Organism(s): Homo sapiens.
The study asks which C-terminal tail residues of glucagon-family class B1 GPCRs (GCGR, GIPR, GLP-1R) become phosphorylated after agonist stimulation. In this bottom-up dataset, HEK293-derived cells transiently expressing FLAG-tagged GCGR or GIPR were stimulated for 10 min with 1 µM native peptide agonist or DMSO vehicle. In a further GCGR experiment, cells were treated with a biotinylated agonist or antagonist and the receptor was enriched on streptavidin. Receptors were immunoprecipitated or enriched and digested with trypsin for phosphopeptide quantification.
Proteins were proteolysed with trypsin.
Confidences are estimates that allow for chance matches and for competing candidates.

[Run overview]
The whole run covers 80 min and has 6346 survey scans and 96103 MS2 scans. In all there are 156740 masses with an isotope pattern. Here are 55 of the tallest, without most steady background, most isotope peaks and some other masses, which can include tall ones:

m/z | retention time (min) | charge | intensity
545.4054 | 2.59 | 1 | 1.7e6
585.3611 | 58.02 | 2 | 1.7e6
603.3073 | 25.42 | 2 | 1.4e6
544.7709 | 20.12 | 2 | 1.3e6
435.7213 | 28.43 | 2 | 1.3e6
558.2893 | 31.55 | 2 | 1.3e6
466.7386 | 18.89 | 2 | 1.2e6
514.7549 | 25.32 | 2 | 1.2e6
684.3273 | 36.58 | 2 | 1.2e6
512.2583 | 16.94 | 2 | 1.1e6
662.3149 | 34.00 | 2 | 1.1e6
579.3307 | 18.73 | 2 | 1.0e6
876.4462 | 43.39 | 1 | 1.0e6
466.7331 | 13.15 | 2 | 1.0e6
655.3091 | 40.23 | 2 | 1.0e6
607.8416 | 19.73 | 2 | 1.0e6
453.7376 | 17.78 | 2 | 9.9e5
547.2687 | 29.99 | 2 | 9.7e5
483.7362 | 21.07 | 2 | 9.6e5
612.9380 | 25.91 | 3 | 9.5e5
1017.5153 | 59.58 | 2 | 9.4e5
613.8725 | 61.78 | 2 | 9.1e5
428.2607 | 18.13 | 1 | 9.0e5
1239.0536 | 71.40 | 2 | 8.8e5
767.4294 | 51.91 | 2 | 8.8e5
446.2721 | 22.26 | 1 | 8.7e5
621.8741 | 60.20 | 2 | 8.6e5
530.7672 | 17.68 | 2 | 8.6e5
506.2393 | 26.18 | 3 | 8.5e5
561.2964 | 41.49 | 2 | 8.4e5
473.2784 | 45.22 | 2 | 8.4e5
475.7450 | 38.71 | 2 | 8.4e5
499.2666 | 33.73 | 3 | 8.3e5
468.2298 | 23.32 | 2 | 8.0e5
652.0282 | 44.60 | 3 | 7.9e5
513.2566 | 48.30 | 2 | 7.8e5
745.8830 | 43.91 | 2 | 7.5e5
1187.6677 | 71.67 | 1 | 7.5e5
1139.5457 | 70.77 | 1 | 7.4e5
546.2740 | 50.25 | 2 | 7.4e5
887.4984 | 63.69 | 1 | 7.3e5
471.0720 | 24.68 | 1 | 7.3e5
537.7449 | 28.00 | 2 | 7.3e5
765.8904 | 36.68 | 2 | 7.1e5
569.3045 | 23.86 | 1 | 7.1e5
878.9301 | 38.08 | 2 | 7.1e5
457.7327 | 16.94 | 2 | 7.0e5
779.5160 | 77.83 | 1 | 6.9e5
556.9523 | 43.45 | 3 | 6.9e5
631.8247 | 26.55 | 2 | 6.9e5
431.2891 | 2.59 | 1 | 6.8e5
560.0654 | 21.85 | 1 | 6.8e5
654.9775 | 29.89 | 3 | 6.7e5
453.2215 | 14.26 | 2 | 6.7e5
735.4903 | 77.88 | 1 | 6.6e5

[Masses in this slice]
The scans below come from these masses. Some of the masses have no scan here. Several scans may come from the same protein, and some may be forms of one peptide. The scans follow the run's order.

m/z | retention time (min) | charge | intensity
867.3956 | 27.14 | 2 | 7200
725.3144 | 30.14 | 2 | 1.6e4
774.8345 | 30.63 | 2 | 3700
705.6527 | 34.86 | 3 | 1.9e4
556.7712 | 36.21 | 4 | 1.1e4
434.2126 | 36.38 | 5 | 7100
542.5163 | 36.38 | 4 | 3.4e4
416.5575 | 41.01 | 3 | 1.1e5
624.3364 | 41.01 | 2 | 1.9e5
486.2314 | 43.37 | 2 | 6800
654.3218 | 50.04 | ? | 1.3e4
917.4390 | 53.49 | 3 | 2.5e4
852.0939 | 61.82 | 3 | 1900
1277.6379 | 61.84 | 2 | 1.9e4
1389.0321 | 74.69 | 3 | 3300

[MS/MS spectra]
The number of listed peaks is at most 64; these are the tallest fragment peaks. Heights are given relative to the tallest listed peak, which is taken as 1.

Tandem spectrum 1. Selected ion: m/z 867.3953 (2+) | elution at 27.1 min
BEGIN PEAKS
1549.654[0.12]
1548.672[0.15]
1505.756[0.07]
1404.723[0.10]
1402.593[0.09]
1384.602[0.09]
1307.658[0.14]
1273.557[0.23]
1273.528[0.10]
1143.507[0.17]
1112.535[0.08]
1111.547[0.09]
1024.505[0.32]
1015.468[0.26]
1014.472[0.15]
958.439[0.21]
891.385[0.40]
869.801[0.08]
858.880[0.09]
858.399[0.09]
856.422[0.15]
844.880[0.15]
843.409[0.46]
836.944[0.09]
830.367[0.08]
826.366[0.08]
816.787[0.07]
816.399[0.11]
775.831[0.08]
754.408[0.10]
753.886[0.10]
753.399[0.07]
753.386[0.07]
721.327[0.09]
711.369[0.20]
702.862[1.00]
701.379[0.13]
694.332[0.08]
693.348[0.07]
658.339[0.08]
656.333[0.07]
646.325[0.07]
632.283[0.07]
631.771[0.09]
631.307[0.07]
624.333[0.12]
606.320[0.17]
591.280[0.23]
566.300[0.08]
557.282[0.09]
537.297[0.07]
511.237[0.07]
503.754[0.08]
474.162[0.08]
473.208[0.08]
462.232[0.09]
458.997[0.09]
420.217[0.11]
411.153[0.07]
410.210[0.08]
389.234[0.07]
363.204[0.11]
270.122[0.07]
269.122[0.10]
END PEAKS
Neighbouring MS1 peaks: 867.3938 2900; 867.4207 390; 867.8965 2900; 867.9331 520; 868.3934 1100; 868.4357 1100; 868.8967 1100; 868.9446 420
Labelled peaks: 420.217 = y_4; 462.232 = b_3; 591.280 = b_4; 826.366 = y_7-NH3; 843.409 = y_7; 858.399 = prec-H2O++; 858.880 = prec-NH3++; 891.385 = b_7; 1014.472 = y_9; 1143.507 = y_10; 1548.672 = y_13
Candidate sequences:
- [Carbamidomethyl]-KFEEEGNPYYSSAR: 25%
- K[Carbamidomethyl]FEEEGNPYYSSAR: 10%
Protein: Methylcrotonoyl-CoA carboxylase beta chain, mitochondrial (MCCC2, Q9HCC0), if the peptide is right

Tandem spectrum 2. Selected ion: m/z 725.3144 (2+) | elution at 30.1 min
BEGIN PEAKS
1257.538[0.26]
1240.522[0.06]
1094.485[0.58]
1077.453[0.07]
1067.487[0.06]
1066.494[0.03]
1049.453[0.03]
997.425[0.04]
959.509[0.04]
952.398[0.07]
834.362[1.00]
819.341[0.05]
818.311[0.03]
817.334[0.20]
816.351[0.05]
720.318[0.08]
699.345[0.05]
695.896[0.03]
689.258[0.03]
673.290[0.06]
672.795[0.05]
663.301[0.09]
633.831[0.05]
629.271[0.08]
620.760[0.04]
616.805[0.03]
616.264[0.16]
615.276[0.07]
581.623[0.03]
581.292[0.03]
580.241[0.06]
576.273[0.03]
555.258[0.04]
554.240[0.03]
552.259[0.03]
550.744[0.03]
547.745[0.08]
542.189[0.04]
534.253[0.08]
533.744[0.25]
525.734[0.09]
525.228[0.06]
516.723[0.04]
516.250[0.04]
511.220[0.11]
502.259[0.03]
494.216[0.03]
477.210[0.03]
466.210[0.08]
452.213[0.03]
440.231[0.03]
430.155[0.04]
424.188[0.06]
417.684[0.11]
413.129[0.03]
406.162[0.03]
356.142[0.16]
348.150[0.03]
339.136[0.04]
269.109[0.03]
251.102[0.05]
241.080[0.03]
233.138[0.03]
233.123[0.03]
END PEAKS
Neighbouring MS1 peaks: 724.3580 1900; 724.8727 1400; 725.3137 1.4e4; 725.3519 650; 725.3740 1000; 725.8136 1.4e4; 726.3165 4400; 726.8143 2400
Labelled peaks: 251.102 = internal-YS; 356.142 = y_3; 406.162 = internal-FEE; 417.684 = b_7++; 424.188 = internal-PYY; 430.155 = internal-EEGN; 466.210 = b_8++; 511.220 = internal-PYYS; 516.250 = b_4-H2O; 534.253 = b_4; 547.745 = b_9++; 616.264 = y_5; 620.760 = b_10-NH3++; 629.271 = b_10++; 663.301 = b_5; 672.795 = b_11++; 720.318 = b_6; 816.351 = b_7-H2O; 817.334 = b_7-NH3; 834.362 = b_7; 1077.453 = b_9-NH3; 1094.485 = b_9; 1240.522 = b_10-NH3; 1257.538 = b_10
Candidate sequences:
- KFEEEGNPYYSS: 99%
Protein: Methylcrotonoyl-CoA carboxylase beta chain, mitochondrial (MCCC2, Q9HCC0)

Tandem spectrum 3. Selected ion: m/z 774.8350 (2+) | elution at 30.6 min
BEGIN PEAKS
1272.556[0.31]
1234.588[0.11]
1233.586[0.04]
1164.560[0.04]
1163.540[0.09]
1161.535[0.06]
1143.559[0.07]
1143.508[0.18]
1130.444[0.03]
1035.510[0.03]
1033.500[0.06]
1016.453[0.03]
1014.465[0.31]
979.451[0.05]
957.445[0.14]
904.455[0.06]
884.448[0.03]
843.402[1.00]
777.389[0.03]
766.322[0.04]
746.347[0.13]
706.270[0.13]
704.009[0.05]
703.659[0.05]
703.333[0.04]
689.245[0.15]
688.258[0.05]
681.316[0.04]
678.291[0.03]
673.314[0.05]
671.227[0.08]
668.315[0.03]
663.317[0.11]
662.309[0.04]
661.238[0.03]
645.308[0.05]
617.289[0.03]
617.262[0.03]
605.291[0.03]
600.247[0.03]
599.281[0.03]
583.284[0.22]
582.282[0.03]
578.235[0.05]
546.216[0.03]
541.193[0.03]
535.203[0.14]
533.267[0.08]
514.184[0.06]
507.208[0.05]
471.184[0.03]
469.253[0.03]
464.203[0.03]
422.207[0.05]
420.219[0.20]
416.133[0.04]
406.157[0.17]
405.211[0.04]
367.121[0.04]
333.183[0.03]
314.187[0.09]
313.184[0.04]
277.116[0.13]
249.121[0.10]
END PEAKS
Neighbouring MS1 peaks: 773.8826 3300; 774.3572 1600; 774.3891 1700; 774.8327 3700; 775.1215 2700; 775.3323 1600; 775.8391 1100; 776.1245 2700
Labelled peaks: 249.121 = a_2; 277.116 = b_2; 333.183 = y_3; 406.157 = b_3; 420.219 = y_4; 422.207 = y_7++; 507.208 = a_4; 535.203 = b_4; 583.284 = y_5; 688.258 = b_6-H2O; 689.245 = b_6-NH3; 706.270 = b_6; 746.347 = y_6; 766.322 = prec-NH3++; 843.402 = y_7; 957.445 = y_8; 1014.465 = y_9; 1143.508 = y_10; 1272.556 = y_11
Candidate sequences:
- FEEEGNPYYSSAR: 99%
Protein: Methylcrotonoyl-CoA carboxylase beta chain, mitochondrial (MCCC2, Q9HCC0)

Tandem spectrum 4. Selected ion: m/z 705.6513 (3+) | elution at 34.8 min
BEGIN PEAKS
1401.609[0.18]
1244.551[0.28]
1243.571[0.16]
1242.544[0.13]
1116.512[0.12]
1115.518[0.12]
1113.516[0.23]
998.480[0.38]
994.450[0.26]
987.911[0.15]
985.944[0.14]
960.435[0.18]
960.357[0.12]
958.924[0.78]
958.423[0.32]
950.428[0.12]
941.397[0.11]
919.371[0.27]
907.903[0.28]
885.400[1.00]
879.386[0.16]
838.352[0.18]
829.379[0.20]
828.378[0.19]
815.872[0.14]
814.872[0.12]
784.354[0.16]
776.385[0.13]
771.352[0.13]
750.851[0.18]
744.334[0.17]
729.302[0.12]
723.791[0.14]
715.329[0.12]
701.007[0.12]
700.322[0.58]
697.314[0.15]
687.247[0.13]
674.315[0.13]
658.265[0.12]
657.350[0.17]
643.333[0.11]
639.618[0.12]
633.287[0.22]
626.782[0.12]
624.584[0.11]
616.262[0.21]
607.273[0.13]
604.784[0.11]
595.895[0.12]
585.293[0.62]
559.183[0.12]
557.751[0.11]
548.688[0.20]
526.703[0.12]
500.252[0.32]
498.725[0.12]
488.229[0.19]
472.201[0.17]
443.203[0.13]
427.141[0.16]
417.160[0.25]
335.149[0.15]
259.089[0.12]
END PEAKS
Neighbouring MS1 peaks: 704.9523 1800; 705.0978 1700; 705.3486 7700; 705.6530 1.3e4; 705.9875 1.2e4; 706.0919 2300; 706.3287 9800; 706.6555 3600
Labelled peaks: no ion series assigned
Candidate sequences: no peptide assigned

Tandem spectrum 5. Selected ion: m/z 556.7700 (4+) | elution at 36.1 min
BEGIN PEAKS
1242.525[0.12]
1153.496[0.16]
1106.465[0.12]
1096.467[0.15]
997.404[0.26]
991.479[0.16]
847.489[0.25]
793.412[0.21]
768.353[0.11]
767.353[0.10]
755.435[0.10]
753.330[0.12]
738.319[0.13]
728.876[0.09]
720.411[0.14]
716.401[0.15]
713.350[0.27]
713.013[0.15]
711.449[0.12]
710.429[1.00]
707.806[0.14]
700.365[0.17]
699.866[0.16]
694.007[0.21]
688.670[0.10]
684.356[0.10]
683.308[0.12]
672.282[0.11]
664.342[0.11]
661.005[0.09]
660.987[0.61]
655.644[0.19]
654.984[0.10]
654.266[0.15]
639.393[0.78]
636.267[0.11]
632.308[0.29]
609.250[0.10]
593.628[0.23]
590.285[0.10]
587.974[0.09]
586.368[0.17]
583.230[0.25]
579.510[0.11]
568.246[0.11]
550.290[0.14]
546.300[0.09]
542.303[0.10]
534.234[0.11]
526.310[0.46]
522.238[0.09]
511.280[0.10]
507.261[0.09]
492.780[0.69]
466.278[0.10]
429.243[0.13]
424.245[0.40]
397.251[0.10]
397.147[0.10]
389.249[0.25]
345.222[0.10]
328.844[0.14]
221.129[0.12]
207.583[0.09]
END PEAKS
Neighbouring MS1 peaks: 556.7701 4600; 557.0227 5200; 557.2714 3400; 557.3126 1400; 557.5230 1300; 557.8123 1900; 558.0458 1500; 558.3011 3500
Labelled peaks: 389.249 = y_3; 424.245 = y_7++; 492.780 = y_8++; 526.310 = y_4; 550.290 = y_9++; 639.393 = y_5; 664.342 = y_11++; 694.007 = y_18+++; 699.866 = y_12++; 700.365 = y_12++ M+1; 710.429 = y_6; 847.489 = y_7
Candidate sequences:
- [Carbamidomethyl]-SGVSDHWALDDHHALHLTR: 35%
- SGVSDH[Carbamidomethyl]WALDDHHALHLTR: 30%
- SGVSD[Carbamidomethyl]HWALDDHHALHLTR: 5%
Protein: Methylcrotonoyl-CoA carboxylase beta chain, mitochondrial (MCCC2, Q9HCC0), if the peptide is right

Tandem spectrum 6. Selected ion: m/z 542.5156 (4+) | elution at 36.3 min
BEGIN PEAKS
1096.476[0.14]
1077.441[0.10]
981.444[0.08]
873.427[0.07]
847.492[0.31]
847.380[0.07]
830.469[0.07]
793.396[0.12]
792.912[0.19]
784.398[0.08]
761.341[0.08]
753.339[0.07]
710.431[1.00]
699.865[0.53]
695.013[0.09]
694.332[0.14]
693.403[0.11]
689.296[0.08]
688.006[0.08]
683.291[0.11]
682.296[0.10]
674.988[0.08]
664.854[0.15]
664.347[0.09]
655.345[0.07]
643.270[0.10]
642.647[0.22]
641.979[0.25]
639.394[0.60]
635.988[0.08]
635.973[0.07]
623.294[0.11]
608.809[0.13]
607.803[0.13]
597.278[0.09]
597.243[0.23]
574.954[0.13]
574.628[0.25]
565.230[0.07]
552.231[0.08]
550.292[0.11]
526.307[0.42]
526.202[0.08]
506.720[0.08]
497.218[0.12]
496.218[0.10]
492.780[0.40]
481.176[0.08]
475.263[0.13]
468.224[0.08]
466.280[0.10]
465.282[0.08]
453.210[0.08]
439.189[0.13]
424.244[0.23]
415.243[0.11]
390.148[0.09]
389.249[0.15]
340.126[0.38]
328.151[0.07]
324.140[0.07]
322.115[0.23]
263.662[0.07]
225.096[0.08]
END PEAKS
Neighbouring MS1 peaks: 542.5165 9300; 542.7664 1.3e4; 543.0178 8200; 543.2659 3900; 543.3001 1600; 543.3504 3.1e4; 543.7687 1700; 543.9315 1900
Labelled peaks: 263.662 = y_4++; 322.115 = internal-SDH-H2O; 340.126 = internal-SDH; 389.249 = y_3; 415.243 = y_7-H2O++; 424.244 = y_7++; 465.282 = internal-LHLT; 468.224 = b_9-H2O++; 492.780 = y_8++; 526.202 = internal-SDHW; 526.307 = y_4; 550.292 = y_9++; 565.230 = b_6-H2O; 574.628 = y_14+++; 607.803 = y_10++; 639.394 = y_5; 641.979 = y_16+++; 655.345 = y_11-H2O++; 664.347 = y_11++; 674.988 = y_17+++; 693.403 = y_6-NH3; 699.865 = y_12++; 710.431 = y_6; 784.398 = y_13-NH3++; 792.912 = y_13++; 830.469 = y_7-NH3; 847.492 = y_7
Candidate sequences:
- SGVSDHWALDDHHALHLTR: 99%
Protein: Methylcrotonoyl-CoA carboxylase beta chain, mitochondrial (MCCC2, Q9HCC0)

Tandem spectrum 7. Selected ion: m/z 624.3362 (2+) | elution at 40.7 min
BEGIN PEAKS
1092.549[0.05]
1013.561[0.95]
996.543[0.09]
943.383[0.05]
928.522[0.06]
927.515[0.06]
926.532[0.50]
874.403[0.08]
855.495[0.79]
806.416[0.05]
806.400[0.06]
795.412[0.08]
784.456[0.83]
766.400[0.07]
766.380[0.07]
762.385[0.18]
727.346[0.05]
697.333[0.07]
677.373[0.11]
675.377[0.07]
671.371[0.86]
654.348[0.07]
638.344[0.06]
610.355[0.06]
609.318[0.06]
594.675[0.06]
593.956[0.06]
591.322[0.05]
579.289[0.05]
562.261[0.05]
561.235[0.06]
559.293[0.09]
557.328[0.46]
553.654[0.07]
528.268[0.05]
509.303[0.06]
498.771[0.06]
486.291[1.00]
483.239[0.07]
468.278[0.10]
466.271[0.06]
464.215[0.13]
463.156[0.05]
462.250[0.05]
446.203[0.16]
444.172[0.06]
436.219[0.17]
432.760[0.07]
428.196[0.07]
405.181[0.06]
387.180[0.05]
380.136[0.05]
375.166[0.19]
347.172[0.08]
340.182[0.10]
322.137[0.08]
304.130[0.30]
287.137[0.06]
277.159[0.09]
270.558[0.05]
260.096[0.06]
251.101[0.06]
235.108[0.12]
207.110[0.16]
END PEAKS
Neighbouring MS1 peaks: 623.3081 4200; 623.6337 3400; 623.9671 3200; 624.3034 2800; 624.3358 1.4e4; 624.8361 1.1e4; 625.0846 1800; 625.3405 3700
Labelled peaks: 207.110 = a_2; 235.108 = b_2; 304.130 = b_3-H2O; 322.137 = b_3; 375.166 = b_4-H2O; 436.219 = a_5; 446.203 = b_5-H2O; 464.215 = b_5; 468.278 = y_4-H2O; 486.291 = y_4; 498.771 = y_10-NH3++; 557.328 = y_5; 559.293 = b_6-H2O; 654.348 = y_6-NH3; 671.371 = y_6; 762.385 = b_8; 784.456 = y_7; 855.495 = y_8; 926.532 = y_9; 996.543 = y_10-NH3; 1013.561 = y_10
Candidate sequences:
- SFSAALNAPIEK: 99%
Protein: Methylcrotonoyl-CoA carboxylase beta chain, mitochondrial (MCCC2, Q9HCC0)

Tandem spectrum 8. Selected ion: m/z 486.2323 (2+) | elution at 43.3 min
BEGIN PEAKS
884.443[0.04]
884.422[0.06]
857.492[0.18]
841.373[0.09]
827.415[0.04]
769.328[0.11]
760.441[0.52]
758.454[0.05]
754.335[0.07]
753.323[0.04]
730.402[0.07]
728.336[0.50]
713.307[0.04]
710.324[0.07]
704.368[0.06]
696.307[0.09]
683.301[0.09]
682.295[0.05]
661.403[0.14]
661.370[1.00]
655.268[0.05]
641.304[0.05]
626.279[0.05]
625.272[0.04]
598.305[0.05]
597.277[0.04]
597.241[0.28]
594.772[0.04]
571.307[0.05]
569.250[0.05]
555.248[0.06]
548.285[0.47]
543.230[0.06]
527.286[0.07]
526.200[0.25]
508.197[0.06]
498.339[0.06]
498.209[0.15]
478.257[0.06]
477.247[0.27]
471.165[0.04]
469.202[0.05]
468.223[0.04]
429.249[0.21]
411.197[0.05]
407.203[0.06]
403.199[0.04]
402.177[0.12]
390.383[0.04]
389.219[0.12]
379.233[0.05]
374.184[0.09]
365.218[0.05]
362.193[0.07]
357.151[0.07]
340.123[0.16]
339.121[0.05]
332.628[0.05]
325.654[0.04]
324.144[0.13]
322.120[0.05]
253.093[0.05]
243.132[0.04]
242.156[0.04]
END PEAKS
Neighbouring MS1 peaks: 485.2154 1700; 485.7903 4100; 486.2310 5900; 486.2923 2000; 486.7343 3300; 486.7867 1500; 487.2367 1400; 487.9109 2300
Labelled peaks: 389.219 = y_3; 641.304 = y_5; 710.324 = y_6-H2O; 728.336 = y_6; 769.328 = b_7; 884.422 = y_8
Candidate sequences:
- SGVSDHWAL: 90%
Protein: Methylcrotonoyl-CoA carboxylase beta chain, mitochondrial (MCCC2, Q9HCC0)

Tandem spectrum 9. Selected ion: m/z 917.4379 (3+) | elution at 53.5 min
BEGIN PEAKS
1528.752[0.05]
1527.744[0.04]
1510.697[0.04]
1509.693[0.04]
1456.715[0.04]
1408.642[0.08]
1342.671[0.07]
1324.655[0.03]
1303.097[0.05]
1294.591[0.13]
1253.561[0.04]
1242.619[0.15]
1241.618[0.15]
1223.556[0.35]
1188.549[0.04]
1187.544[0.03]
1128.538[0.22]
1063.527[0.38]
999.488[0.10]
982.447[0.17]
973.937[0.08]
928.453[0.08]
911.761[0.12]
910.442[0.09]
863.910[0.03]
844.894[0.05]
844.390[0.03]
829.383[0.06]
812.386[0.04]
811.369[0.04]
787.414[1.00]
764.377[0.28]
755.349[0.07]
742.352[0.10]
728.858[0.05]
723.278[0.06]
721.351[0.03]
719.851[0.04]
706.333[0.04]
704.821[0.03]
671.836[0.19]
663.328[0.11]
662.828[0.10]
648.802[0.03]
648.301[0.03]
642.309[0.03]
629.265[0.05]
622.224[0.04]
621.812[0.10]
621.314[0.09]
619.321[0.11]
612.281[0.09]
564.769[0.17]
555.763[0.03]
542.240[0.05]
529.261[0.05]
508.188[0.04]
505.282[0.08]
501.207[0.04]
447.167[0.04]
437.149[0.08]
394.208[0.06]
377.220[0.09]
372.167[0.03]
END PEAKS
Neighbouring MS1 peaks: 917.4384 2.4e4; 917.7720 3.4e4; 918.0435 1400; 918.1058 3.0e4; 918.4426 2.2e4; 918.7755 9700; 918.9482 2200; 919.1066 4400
Labelled peaks: 372.167 = b_3; 377.220 = y_3; 394.208 = y_7++; 437.149 = internal-C[Carbamidomethyl]FE; 447.167 = internal-TNAC[Carbamidomethyl]; 501.207 = b_4; 505.282 = y_4; 508.188 = internal-AC[Carbamidomethyl]FE; 542.240 = internal-PANQM; 555.763 = b_10-H2O++; 564.769 = b_10++; 612.281 = y_10++; 619.321 = y_5; 621.314 = b_11++; 621.812 = b_11++ M+1; 629.265 = b_5; 662.828 = b_12-H2O++; 663.328 = b_12-NH3++; 671.836 = b_12++; 704.821 = y_12++; 719.851 = b_13-H2O++; 728.858 = b_13++; 742.352 = b_6; 755.349 = y_13++; 764.377 = b_14++; 787.414 = y_7; 811.369 = b_7-H2O; 829.383 = b_7; 844.390 = b_15++; 844.894 = b_15++ M+1; 910.442 = b_8-H2O; 911.761 = prec-NH3+++; 928.453 = b_8; 973.937 = b_17-NH3++; 982.447 = b_17++; 999.488 = b_9; 1063.527 = y_9; 1128.538 = b_10; 1187.544 = b_21++; 1223.556 = y_10; 1241.618 = b_11; 1242.619 = b_11 M+1; 1294.591 = y_11; 1324.655 = b_12-H2O; 1342.671 = b_12; 1408.642 = y_12; 1456.715 = b_13; 1509.693 = y_13; 1510.697 = y_13 M+1; 1527.744 = b_14; 1528.752 = b_14 M+1
Candidate sequences:
- AYHEQLSVAEITNAC[Carbamidomethyl]FEPANQMVK: 99%
Protein: Tubulin alpha-1A chain (TUBA1A, Q71U36) (or a close relative)

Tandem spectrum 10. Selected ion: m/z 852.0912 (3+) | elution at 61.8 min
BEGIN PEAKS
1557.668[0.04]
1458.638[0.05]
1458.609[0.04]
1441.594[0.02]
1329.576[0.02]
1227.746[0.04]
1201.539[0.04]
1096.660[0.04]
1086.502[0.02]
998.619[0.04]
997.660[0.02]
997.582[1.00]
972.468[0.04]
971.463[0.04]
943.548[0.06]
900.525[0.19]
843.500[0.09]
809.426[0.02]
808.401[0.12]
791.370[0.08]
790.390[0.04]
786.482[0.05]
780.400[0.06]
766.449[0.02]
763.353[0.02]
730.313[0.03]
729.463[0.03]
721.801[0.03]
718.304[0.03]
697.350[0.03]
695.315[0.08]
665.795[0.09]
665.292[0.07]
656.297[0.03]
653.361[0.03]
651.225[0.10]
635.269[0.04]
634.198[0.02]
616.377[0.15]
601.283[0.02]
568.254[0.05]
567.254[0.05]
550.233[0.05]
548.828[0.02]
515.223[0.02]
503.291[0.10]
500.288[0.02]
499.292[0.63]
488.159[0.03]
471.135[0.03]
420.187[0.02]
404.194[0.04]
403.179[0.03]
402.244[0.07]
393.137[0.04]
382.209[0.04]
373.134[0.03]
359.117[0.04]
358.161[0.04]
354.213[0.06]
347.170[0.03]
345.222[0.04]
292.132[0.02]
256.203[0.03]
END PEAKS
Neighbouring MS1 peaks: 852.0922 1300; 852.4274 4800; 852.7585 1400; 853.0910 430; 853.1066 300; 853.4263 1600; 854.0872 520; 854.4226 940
Labelled peaks: 345.222 = y_3; 347.170 = b_3; 358.161 = internal-EEV; 359.117 = internal-DNE; 373.134 = internal-NEE; 382.209 = internal-PGGGI; 393.137 = internal-YDN; 402.244 = y_4; 404.194 = b_4; 420.187 = internal-AGYQ; 488.159 = internal-DNEE; 499.292 = y_11++; 503.291 = y_5; 548.828 = y_12++; 550.233 = b_5-NH3; 567.254 = b_5; 616.377 = y_6; 695.315 = b_6; 729.463 = y_7; 780.400 = a_7; 786.482 = y_8; 790.390 = b_7-H2O; 791.370 = b_7-NH3; 808.401 = b_7; 843.500 = y_9; 900.525 = y_10; 971.463 = b_8; 972.468 = b_8 M+1; 997.582 = y_11; 1086.502 = b_9; 1096.660 = y_12; 1329.576 = b_11; 1441.594 = b_12-NH3; 1458.609 = b_12; 1557.668 = b_13
Candidate sequences:
- QFAGYQLYDNEEVPGGGIITGIGR: 99%
Protein: Methylcrotonoyl-CoA carboxylase beta chain, mitochondrial (MCCC2, Q9HCC0)

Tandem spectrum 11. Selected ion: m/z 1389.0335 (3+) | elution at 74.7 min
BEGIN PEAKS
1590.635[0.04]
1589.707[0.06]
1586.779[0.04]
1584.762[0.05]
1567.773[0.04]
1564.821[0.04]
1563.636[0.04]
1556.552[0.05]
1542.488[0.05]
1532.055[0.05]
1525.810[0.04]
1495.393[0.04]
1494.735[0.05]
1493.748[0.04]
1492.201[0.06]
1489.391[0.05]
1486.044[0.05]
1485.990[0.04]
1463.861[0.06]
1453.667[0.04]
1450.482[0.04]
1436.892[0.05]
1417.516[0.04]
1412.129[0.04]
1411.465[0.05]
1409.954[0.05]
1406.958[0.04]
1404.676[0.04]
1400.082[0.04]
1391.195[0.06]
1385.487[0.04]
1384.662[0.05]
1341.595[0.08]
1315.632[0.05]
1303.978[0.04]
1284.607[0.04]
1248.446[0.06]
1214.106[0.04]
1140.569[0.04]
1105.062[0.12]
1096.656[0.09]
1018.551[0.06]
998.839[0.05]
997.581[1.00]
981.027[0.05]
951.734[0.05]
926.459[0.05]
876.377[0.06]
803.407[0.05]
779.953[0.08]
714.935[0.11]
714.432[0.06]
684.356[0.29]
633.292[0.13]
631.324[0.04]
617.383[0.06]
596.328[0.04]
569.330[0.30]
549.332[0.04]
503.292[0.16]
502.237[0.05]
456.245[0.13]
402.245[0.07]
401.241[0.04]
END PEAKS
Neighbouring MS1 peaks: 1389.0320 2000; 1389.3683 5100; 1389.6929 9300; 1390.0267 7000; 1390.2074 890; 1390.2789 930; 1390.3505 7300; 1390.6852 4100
Compared with scan 10, the neutral mass is about 1610.83 Da heavier. Shared peaks include that scan's y_4, y_5, y_11 and y_12.
Labelled peaks: 402.245 = y_4; 456.245 = b_4; 503.292 = y_5; 569.330 = b_5; 684.356 = b_6; 997.581 = y_11; 1096.656 = y_12
Candidate sequences:
- IDNLIDPGSPFLELSQFAGYQLYDNEEVPGGGIITGIGR: 60%
Protein: Methylcrotonoyl-CoA carboxylase beta chain, mitochondrial (MCCC2, Q9HCC0), if the peptide is right

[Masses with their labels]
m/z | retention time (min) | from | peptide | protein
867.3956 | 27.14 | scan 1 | [Carbamidomethyl]-KFEEEGNPYYSSAR (only a guess) | MCCC2, if the peptide is right
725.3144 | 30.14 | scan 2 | KFEEEGNPYYSS | MCCC2
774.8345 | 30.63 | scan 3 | FEEEGNPYYSSAR | MCCC2
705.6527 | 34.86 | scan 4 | unknown | -
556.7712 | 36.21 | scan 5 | [Carbamidomethyl]-SGVSDHWALDDHHALHLTR (only a guess) | MCCC2, if the peptide is right
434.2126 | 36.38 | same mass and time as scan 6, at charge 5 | SGVSDHWALDDHHALHLTR | MCCC2
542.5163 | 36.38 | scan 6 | SGVSDHWALDDHHALHLTR | MCCC2
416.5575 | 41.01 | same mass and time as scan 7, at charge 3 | SFSAALNAPIEK | MCCC2
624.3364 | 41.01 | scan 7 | SFSAALNAPIEK | MCCC2
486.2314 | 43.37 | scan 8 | SGVSDHWAL | MCCC2
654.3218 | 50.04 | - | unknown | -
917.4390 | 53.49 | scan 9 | AYHEQLSVAEITNAC[Carbamidomethyl]FEPANQMVK | TUBA1A (or a close relative)
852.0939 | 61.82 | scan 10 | QFAGYQLYDNEEVPGGGIITGIGR | MCCC2
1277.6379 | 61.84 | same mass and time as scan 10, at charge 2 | QFAGYQLYDNEEVPGGGIITGIGR | MCCC2
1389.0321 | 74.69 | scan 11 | IDNLIDPGSPFLELSQFAGYQLYDNEEVPGGGIITGIGR (uncertain) | MCCC2, if the peptide is right

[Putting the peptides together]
- Scans 2, 3, 6, 7, 8 and 10: 6 peptides of Methylcrotonoyl-CoA carboxylase beta chain, mitochondrial (MCCC2, Q9HCC0). These scans cover residues 102-125, 270-288, 512-525 and 544-555 of its 563 residues. Scans 1, 5 and 11 may belong here too.